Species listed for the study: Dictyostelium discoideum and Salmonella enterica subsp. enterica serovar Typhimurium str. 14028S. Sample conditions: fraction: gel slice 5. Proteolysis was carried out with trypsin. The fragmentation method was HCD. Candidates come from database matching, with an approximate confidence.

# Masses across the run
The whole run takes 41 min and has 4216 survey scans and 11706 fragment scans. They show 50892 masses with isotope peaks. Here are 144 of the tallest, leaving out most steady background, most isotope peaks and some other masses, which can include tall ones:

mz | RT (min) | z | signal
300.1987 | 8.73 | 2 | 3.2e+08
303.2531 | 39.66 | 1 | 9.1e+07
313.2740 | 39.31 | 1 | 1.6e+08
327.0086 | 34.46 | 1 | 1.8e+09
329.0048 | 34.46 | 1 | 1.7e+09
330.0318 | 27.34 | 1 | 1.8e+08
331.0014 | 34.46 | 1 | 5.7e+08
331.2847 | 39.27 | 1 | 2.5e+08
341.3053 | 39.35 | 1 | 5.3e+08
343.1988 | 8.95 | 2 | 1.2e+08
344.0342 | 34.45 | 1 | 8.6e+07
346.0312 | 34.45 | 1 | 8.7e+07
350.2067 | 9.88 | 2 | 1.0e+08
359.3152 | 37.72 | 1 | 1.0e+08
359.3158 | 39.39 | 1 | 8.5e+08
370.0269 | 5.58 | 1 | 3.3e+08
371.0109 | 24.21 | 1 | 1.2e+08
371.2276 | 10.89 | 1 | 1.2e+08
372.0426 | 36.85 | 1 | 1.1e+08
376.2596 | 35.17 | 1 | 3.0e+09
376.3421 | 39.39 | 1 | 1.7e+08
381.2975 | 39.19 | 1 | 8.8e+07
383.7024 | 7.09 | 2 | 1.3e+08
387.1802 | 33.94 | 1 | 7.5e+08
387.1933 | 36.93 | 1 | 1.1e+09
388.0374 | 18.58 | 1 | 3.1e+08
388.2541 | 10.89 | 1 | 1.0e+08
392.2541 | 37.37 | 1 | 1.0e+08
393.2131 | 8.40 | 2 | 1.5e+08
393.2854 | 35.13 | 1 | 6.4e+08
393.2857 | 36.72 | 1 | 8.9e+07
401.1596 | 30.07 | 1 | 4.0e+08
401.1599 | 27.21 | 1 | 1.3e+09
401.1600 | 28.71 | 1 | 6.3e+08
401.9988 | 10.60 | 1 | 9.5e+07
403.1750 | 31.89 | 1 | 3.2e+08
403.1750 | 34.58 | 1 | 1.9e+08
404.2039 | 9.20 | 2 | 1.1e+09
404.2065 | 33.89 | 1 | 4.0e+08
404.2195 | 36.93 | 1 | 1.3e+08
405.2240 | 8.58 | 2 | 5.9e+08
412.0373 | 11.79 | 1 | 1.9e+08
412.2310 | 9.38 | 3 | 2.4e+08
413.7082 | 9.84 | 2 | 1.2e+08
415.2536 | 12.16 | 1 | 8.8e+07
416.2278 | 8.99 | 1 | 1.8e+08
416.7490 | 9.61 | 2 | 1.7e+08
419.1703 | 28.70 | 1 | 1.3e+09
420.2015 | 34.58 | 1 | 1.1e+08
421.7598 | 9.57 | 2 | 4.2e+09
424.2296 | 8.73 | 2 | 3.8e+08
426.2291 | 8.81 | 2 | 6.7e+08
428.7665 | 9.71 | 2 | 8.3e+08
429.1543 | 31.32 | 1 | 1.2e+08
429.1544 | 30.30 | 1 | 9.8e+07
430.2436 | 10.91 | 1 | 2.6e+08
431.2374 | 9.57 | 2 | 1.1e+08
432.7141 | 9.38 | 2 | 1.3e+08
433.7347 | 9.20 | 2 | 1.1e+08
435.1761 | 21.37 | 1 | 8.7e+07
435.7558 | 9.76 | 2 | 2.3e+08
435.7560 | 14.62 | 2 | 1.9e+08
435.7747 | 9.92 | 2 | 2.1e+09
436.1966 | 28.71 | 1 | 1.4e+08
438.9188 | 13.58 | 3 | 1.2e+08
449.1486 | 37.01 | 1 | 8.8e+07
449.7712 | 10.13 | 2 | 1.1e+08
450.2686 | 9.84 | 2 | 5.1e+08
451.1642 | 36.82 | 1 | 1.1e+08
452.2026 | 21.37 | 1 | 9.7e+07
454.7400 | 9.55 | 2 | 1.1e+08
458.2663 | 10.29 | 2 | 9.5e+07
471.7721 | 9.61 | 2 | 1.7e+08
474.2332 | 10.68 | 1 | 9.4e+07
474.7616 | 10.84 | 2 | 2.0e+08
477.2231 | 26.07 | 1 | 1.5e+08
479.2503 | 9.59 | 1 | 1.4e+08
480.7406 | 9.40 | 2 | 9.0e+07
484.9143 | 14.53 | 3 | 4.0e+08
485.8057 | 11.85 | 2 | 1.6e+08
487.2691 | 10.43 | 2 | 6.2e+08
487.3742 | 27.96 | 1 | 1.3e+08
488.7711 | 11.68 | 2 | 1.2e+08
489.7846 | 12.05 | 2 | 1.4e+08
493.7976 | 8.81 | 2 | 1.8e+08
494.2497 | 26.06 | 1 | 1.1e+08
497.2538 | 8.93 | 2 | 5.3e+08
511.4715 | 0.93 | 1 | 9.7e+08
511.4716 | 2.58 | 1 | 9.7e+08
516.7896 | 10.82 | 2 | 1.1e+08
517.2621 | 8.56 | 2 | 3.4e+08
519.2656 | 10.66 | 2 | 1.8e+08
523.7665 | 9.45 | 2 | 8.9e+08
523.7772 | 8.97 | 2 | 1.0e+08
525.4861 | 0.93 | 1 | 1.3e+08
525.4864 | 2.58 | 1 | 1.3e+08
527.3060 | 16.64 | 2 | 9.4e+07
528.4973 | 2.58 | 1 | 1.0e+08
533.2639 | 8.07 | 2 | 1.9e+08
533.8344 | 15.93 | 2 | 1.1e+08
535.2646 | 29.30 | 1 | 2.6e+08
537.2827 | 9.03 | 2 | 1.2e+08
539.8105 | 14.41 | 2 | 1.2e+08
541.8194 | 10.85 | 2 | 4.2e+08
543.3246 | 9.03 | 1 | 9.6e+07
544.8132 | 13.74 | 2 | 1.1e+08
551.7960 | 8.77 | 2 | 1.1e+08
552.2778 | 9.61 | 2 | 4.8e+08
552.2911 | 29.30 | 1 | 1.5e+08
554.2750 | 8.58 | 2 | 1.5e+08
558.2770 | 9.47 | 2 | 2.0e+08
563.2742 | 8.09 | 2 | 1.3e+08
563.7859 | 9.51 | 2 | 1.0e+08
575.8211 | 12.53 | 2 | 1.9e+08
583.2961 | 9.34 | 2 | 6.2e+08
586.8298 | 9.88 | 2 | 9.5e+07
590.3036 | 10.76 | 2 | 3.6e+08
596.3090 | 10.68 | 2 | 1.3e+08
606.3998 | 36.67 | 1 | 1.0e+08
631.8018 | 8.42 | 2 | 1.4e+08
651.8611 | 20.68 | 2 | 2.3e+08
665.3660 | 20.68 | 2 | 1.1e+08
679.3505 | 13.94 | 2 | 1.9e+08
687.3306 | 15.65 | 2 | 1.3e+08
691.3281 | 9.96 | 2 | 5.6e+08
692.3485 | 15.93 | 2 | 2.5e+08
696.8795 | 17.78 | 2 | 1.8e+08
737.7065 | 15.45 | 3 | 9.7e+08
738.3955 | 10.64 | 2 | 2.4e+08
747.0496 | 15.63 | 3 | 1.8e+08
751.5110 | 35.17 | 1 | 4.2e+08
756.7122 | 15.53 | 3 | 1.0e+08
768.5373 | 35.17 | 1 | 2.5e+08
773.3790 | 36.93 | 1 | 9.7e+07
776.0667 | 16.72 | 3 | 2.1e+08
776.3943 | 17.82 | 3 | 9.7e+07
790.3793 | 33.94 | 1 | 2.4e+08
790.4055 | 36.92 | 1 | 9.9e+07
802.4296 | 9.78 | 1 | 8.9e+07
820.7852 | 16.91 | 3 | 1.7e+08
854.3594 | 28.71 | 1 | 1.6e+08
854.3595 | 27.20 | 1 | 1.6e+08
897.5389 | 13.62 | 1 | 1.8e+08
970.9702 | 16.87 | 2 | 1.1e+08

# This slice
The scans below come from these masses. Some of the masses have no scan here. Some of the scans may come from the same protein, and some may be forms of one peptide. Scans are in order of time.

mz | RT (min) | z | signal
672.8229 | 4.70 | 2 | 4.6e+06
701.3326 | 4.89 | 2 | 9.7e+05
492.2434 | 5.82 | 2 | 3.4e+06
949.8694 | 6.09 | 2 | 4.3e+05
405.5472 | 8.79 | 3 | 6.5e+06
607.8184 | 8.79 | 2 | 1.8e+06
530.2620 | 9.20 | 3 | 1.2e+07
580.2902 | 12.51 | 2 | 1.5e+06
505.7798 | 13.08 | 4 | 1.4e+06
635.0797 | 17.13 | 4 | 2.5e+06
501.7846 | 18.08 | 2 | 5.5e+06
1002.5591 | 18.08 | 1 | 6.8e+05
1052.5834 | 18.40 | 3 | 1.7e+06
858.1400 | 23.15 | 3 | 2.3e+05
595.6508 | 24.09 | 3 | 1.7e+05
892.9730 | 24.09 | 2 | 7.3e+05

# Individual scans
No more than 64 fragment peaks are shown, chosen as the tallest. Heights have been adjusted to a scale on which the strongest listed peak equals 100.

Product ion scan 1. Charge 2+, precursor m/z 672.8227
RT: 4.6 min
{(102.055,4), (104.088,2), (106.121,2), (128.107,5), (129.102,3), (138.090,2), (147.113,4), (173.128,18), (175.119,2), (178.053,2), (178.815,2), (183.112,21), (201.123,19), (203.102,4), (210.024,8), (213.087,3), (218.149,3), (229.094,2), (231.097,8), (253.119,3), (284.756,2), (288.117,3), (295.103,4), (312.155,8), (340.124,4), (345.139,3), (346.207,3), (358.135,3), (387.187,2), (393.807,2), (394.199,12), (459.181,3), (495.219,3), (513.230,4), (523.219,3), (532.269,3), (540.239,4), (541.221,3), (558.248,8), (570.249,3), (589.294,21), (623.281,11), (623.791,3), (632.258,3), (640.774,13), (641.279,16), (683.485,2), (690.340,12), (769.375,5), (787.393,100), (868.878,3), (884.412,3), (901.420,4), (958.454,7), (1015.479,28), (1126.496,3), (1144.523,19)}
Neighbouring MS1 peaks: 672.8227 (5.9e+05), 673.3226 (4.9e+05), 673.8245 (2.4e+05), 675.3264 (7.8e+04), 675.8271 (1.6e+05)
Possible identities:
1. VTEGGNPTGGEGAAK, 99%
Protein: Methionine aminopeptidase 2 (metap2, Q55C21)
Peaks accounted for: 102.055 (immonium E) | 129.102 (y1-H2O) | 147.113 (y1) | 173.128 (a2) | 183.112 (b2-H2O) | 201.123 (b2) | 203.102 (int. TE-CO) | 213.087 (int. TE-H2O) | 218.149 (y2) | 229.094 (int. GGN) | 231.097 (int. TE) | 288.117 (int. TEG) | 312.155 (b3-H2O) | 345.139 (int. TEGG) | 346.207 (y4) | 358.135 (int. EGGN) | 387.187 (b4) | 394.199 (y9²⁺) | 532.269 (y6) | 540.239 (b6-H2O) | 541.221 (b6-NH3) | 558.248 (b6) | 589.294 (y7) | 623.281 (y14²⁺) | 690.340 (y8) | 769.375 (y9-H2O) | 787.393 (y9) | 884.412 (y10-NH3) | 958.454 (y11) | 1015.479 (y12) | 1126.496 (y13-H2O) | 1144.523 (y13)

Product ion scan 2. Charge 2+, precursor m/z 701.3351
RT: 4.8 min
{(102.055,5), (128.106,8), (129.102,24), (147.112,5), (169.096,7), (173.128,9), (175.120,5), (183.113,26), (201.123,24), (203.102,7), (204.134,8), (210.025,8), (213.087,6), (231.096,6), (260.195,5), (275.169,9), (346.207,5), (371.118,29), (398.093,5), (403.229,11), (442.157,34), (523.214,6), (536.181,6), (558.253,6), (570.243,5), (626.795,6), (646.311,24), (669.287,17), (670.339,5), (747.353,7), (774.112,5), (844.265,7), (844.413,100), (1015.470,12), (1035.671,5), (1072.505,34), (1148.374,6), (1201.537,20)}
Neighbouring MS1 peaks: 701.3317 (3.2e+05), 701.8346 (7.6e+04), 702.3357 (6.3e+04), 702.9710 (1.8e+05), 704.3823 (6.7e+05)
Possible identities: not identified

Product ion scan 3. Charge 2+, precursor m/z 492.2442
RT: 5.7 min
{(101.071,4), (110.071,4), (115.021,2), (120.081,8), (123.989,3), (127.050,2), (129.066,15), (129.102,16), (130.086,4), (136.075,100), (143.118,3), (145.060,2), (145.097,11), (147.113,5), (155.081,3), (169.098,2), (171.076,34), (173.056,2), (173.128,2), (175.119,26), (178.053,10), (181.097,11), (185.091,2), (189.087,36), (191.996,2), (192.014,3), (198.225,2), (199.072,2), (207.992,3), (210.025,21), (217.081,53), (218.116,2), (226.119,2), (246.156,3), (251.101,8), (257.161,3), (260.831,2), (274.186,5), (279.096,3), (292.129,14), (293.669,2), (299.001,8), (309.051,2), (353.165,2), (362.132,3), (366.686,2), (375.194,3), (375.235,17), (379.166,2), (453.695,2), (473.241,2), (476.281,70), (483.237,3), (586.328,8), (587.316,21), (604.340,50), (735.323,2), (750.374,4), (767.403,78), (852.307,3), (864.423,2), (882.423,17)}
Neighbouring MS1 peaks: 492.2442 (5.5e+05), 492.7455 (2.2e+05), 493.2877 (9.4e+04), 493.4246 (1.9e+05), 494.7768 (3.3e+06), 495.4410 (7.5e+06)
Possible identities:
1. TDYQTTVR, 99%
Protein: Methionine aminopeptidase 2 (metap2, Q55C21)
Peaks accounted for: 101.071 (immonium Q) | 136.075 (immonium Y) | 175.119 (y1) | 189.087 (a2) | 199.072 (b2-H2O) | 217.081 (b2) | 251.101 (int. DY-CO) | 257.161 (y2-NH3) | 274.186 (y2) | 279.096 (int. DY) | 292.129 (int. YQ) | 293.669 (y5-H2O²⁺) | 362.132 (b3-H2O) | 375.235 (y3) | 476.281 (y4) | 483.237 (precursor-H2O²⁺) | 586.328 (y5-H2O) | 587.316 (y5-NH3) | 604.340 (y5) | 750.374 (y6-NH3) | 767.403 (y6) | 864.423 (y7-H2O) | 882.423 (y7)

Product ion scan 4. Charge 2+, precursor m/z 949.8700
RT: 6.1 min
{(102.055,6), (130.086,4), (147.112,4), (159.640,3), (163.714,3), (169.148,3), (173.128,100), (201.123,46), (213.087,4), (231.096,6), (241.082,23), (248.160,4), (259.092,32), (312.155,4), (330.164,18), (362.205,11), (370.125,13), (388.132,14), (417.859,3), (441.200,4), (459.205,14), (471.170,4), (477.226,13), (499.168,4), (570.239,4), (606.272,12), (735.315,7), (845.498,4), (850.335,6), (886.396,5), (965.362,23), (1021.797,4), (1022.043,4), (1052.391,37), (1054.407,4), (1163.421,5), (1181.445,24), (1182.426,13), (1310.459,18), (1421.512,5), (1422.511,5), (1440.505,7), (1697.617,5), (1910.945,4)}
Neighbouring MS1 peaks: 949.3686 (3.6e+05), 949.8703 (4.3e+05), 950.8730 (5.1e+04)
Possible identities:
1. TVEEEEESDDEEDNTK with an M+1 precursor, 99%
Protein: Methionine aminopeptidase 2 (metap2, Q55C21)
Peaks accounted for: 102.055 (immonium E) | 130.086 (y1-NH3) | 147.112 (y1) | 173.128 (a2) | 201.123 (b2) | 231.096 (int. EE-CO) | 241.082 (int. EE-H2O) | 248.160 (y2) | 259.092 (int. EE) | 312.155 (b3-H2O) | 330.164 (b3) | 362.205 (y3) | 370.125 (int. EEE-H2O) | 388.132 (int. EEE) | 441.200 (b4-H2O) | 459.205 (b4) | 477.226 (y4) | 570.239 (b5-H2O) | 606.272 (y5) | 735.315 (y6) | 850.335 (y7) | 965.362 (y8) | 1052.391 (y9) | 1163.421 (b10) | 1181.445 (y10) | 1421.512 (b12) | 1422.511 (y12-NH3) | 1697.617 (y14)

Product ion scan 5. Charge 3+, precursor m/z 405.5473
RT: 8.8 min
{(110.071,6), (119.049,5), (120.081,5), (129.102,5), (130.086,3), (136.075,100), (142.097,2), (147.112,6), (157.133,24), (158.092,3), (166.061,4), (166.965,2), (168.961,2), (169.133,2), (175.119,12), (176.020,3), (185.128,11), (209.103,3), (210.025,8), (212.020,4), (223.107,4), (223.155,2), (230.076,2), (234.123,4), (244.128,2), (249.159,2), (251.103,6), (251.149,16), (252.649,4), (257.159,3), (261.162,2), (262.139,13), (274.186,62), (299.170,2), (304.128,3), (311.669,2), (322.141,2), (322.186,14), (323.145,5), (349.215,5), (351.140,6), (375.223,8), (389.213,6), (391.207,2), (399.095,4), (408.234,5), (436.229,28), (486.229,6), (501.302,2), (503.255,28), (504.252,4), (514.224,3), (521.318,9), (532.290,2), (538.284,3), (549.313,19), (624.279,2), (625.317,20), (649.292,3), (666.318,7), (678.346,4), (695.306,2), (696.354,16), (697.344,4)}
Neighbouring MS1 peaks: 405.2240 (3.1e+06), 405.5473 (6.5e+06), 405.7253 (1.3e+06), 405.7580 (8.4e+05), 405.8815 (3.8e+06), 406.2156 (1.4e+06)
Possible identities:
1. IHANIYNDVR, 99%
Protein: Methionine aminopeptidase 2 (metap2, Q55C21)
Peaks accounted for: 110.071 (immonium H) | 136.075 (immonium Y) | 158.092 (y1-NH3) | 175.119 (y1) | 209.103 (int. HA) | 223.155 (a2) | 230.076 (int. ND) | 251.149 (b2) | 257.159 (y2-NH3) | 274.186 (y2) | 299.170 (int. ANI) | 322.186 (b3) | 323.145 (int. HAN) | 389.213 (y3) | 408.234 (a4) | 436.229 (b4) | 486.229 (y4-NH3) | 503.255 (y4) | 521.318 (a5) | 532.290 (b5-NH3) | 549.313 (b5) | 649.292 (y5-NH3) | 666.318 (y5)

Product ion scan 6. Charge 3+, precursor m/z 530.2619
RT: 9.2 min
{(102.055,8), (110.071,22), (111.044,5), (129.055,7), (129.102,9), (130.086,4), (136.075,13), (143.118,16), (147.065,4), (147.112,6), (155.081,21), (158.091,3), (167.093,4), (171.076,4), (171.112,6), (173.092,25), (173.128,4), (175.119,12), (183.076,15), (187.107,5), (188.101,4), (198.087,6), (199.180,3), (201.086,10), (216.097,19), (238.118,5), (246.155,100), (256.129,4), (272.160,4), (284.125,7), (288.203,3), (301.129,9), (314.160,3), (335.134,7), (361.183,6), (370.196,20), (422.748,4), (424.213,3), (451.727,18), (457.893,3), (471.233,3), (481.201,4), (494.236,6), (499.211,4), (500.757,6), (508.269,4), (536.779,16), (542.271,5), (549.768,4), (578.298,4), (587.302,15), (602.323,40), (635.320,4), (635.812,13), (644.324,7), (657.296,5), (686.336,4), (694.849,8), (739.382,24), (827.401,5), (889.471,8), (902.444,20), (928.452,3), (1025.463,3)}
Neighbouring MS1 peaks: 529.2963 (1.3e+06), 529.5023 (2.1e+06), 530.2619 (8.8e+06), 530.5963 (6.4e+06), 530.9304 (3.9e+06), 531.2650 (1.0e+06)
Possible identities:
1. EATNTGIYHAGIDAR, 99%
Protein: Methionine aminopeptidase 2 (metap2, Q55C21)
Peaks accounted for: 102.055 (a1) | 110.071 (immonium H) | 136.075 (immonium Y) | 143.118 (int. GI-CO) | 158.091 (y1-NH3) | 171.112 (int. GI) | 173.092 (a2) | 175.119 (y1) | 183.076 (b2-H2O) | 188.101 (int. TN-CO) | 198.087 (int. TN-H2O) | 201.086 (b2) | 216.097 (int. TN) | 246.155 (y2) | 272.160 (int. TGI) | 284.125 (b3-H2O) | 301.129 (int. YH) | 361.183 (y3) | 370.196 (y7²⁺) | 451.727 (y8²⁺) | 471.233 (int. GIYH) | 499.211 (b5-H2O) | 508.269 (y9²⁺) | 536.779 (y10²⁺) | 578.298 (y11-H2O²⁺) | 587.302 (y11²⁺) | 602.323 (y6) | 635.320 (y12-H2O²⁺) | 635.812 (y12-NH3²⁺) | 644.324 (y12²⁺) | 686.336 (y13-NH3²⁺) | 694.849 (y13²⁺) | 739.382 (y7) | 902.444 (y8)

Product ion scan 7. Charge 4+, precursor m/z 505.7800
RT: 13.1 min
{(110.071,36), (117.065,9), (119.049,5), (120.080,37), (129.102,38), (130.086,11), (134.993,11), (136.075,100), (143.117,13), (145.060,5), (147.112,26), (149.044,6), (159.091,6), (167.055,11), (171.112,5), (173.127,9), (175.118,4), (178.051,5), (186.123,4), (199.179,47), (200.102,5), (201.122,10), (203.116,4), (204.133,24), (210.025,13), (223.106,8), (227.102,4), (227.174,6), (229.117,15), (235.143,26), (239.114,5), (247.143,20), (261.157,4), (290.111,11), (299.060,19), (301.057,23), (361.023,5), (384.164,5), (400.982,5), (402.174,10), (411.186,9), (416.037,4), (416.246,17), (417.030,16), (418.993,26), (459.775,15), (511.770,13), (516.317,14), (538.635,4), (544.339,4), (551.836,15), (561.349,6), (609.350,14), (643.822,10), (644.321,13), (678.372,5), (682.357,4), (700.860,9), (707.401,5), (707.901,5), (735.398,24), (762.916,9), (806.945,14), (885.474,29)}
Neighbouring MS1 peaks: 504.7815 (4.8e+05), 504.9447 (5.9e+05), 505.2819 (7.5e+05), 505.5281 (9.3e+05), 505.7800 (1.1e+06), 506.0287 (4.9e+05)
Possible identities:
1. GSYVAQYEHTLLLKPTAK with an M+1 precursor, 90%
Protein: Methionine aminopeptidase 2 (metap2, Q55C21)
Peaks accounted for: 110.071 (immonium H) | 117.065 (a2) | 129.102 (y1-H2O) | 130.086 (y1-NH3) | 136.075 (immonium Y) | 145.060 (b2) | 147.112 (y1) | 201.122 (y2-NH3) | 290.111 (b3-H2O) | 416.246 (y4) | 544.339 (y5) | 561.349 (y10²⁺) | 707.401 (y12²⁺) | 707.901 (y12²⁺ 13C) | 762.916 (y13-NH3²⁺) | 806.945 (y14²⁺)

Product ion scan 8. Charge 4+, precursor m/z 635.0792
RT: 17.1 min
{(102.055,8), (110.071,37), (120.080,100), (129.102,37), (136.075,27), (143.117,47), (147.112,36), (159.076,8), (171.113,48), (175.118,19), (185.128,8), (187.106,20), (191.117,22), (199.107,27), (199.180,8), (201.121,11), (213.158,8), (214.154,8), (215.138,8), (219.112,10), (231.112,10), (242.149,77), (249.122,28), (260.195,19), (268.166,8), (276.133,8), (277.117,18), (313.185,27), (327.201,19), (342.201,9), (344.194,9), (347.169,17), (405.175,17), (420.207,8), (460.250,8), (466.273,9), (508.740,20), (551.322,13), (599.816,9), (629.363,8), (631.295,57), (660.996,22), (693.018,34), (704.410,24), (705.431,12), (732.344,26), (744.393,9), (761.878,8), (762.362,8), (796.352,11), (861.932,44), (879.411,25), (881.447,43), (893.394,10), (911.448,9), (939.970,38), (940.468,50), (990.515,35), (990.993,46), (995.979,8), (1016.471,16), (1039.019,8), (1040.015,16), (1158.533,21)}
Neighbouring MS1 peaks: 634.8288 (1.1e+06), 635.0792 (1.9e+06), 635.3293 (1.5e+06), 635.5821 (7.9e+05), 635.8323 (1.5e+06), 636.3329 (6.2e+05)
Possible identities:
1. AGIAFPTGVSLNHIAAHFTPNTGDK with an M+1 precursor, 99%
Protein: Methionine aminopeptidase 2 (metap2, Q55C21)
Peaks accounted for: 110.071 (immonium H) | 120.080 (immonium F) | 129.102 (y1-H2O) | 143.117 (int. GI-CO) | 147.112 (y1) | 159.076 (int. TG) | 171.113 (int. GI) | 185.128 (int. IA) | 187.106 (int. VS) | 191.117 (int. AF-CO) | 199.107 (int. PT) | 201.121 (int. SL) | 214.154 (a3) | 219.112 (int. AF) | 231.112 (int. FT-H2O) | 242.149 (b3) | 249.122 (int. FT) | 313.185 (b4) | 420.207 (y4) | 460.250 (b5) | 508.740 (y9²⁺) | 631.295 (y6) | 693.018 (y20³⁺) | 732.344 (y7) | 761.878 (y14²⁺) | 861.932 (y16²⁺) | 879.411 (y8) | 911.448 (y17²⁺) | 939.970 (y18²⁺) | 940.468 (y18²⁺ 13C) | 990.515 (y19²⁺) | 1016.471 (y9) | 1039.019 (y20²⁺) | 1158.533 (y11)

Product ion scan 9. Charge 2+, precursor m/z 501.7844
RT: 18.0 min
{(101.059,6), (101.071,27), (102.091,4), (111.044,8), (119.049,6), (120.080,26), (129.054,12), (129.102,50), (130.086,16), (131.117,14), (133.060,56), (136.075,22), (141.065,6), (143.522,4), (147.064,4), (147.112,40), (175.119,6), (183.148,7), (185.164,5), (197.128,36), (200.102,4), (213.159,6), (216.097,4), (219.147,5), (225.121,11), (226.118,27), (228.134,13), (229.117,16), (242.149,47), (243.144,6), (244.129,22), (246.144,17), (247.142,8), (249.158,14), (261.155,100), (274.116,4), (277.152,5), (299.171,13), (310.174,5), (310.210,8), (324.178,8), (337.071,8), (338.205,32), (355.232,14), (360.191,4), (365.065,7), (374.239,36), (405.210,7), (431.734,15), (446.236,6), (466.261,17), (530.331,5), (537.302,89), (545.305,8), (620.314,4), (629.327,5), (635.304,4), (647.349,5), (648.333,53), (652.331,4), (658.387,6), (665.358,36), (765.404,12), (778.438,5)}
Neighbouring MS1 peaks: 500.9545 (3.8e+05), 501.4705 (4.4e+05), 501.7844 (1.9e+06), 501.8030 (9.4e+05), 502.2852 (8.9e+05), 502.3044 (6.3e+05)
Possible identities:
1. [Gln->pyro-Glu]-QLLQYINK, 95%
Protein: Methionine aminopeptidase 2 (metap2, Q55C21)
Peaks accounted for: 101.071 (immonium Q) | 129.102 (y1-H2O) | 130.086 (y1-NH3) | 136.075 (immonium Y) | 147.112 (y1) | 197.128 (a2) | 225.121 (b2) | 228.134 (int. IN) | 242.149 (int. LQ) | 243.144 (y2-H2O) | 244.129 (y2-NH3) | 249.158 (int. YI-CO) | 261.155 (y2) | 277.152 (int. YI) | 310.210 (a3) | 338.205 (b3) | 355.232 (int. LLQ) | 374.239 (y3) | 405.210 (int. LQY) | 466.261 (b4) | 537.302 (y4) | 629.327 (b5) | 648.333 (y5-NH3) | 665.358 (y5) | 778.438 (y6)

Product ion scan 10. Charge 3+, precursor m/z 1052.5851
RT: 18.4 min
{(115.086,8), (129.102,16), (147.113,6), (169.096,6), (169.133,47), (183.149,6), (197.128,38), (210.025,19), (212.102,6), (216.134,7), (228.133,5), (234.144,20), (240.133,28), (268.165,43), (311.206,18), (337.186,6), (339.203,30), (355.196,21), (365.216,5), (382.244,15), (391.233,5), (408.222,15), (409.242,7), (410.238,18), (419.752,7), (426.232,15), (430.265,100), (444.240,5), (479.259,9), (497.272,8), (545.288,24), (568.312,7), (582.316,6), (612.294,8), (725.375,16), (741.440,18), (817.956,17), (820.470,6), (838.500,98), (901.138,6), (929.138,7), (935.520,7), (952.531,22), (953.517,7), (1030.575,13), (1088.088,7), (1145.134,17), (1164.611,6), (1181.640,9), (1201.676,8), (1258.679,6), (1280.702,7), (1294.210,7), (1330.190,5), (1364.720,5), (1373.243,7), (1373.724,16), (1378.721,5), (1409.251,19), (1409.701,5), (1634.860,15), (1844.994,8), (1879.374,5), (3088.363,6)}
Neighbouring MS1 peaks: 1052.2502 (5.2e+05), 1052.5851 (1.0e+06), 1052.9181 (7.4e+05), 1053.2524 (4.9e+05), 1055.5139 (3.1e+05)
Possible identities:
1. AAPVASAADIIDSKPIPSGLVQTNPPTIPVSK with an M+1 precursor, 99%
Protein: Methionine aminopeptidase 2 (metap2, Q55C21)
Peaks accounted for: 115.086 (a2) | 129.102 (y1-H2O) | 147.113 (y1) | 169.096 (int. AP) | 169.133 (int. PV-CO) | 197.128 (int. PV) | 212.102 (int. NP) | 216.134 (y2-H2O) | 228.133 (int. VQ) | 234.144 (y2) | 240.133 (b3) | 268.165 (int. APV) | 311.206 (a4) | 339.203 (b4) | 355.196 (int. PVAS) | 382.244 (a5) | 409.242 (int. PPTI) | 410.238 (b5) | 419.752 (y8²⁺) | 426.232 (int. PVASA) | 430.265 (y4) | 444.240 (int. IDSK) | 479.259 (b6-H2O) | 497.272 (b6) | 568.312 (b7) | 582.316 (y11-H2O²⁺) | 741.440 (y7) | 817.956 (y16²⁺) | 838.500 (y8) | 935.520 (y9-NH3) | 952.531 (y9) | 1030.575 (y20²⁺) | 1088.088 (y21²⁺) | 1164.611 (b13-H2O) | 1181.640 (y11) | 1258.679 (y24²⁺) | 1280.702 (y12) | 1294.210 (y25²⁺) | 1364.720 (y27-NH3²⁺) | 1373.243 (y27²⁺)

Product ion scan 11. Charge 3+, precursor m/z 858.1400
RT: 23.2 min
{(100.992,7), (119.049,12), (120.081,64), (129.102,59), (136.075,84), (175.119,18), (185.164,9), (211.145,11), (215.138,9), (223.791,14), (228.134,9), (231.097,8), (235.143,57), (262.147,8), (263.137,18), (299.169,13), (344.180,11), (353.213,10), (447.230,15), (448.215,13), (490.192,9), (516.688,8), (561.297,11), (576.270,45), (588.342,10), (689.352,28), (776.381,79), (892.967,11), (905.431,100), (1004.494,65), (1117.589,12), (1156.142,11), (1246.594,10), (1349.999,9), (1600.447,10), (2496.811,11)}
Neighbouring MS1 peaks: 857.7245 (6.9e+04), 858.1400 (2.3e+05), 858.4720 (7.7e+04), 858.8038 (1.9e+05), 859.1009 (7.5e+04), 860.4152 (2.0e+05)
Possible identities:
1. YVQGIVKPGLGLTELVESLENASR, 99%
Protein: Methionine aminopeptidase 2 (metap2, Q55C21)
Peaks accounted for: 136.075 (immonium Y) | 175.119 (y1) | 215.138 (int. LT) | 228.134 (int. VQ) | 231.097 (int. TE) | 235.143 (a2) | 262.147 (y2) | 263.137 (b2) | 299.169 (int. QGI) | 344.180 (int. LTE) | 447.230 (y4) | 448.215 (b4) | 561.297 (b5) | 576.270 (y5) | 689.352 (y6) | 776.381 (y7) | 892.967 (y17²⁺) | 905.431 (y8) | 1004.494 (y9) | 1117.589 (y10) | 1156.142 (b22²⁺)

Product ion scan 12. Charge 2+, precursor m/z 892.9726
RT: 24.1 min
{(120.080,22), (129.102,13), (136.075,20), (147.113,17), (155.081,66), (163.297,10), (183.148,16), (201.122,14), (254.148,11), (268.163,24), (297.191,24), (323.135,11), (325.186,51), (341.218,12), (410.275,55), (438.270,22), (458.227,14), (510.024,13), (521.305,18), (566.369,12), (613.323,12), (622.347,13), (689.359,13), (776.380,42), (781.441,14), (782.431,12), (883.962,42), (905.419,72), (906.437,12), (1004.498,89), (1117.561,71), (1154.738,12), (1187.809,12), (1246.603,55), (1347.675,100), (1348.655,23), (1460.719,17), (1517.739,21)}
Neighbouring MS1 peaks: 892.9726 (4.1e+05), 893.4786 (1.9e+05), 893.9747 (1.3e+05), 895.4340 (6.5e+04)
Against scan 11, the neutral mass is about 787.47 Da lighter. The peaks in common include that scan's y6, y7, y8 and y9.
Possible identities:
1. PGLGLTELVESLENASR, 99%
Protein: Methionine aminopeptidase 2 (metap2, Q55C21)
Peaks accounted for: 155.081 (b2) | 201.122 (int. SL) | 268.163 (b3) | 297.191 (a4) | 325.186 (b4) | 341.218 (int. GLGL) | 410.275 (a5) | 438.270 (b5) | 521.305 (b6-H2O) | 689.359 (y6) | 776.380 (y7) | 781.441 (b8) | 883.962 (precursor-H2O²⁺) | 905.419 (y8) | 1004.498 (y9) | 1246.603 (y11) | 1347.675 (y12)

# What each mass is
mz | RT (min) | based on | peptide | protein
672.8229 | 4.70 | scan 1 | VTEGGNPTGGEGAAK | metap2
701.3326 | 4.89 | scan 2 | not assigned | -
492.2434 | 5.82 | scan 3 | TDYQTTVR | metap2
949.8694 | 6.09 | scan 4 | TVEEEEESDDEEDNTK with an M+1 precursor | metap2
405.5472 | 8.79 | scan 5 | IHANIYNDVR | metap2
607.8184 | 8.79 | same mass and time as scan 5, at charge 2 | IHANIYNDVR | metap2
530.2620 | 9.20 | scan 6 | EATNTGIYHAGIDAR | metap2
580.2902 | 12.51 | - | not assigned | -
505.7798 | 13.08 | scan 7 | GSYVAQYEHTLLLKPTAK with an M+1 precursor | metap2
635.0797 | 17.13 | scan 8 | AGIAFPTGVSLNHIAAHFTPNTGDK with an M+1 precursor | metap2
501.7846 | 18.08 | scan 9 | [Gln->pyro-Glu]-QLLQYINK | metap2
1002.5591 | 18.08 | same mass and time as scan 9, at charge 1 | [Gln->pyro-Glu]-QLLQYINK | metap2
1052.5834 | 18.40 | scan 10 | AAPVASAADIIDSKPIPSGLVQTNPPTIPVSK with an M+1 precursor | metap2
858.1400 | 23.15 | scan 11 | YVQGIVKPGLGLTELVESLENASR | metap2
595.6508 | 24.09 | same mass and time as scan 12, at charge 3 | PGLGLTELVESLENASR | metap2
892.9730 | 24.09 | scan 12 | PGLGLTELVESLENASR | metap2

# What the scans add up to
- Scans 1, 3, 4, 5, 6, 7, 8, 9, 10, 11 and 12: 11 peptides of Methionine aminopeptidase 2 (metap2, Q55C21). These scans cover residues 14-44, 56-87, 121-130, 142-165, 175-199, 242-256, 346-353, 359-366 and 410-427 of its 436 residues.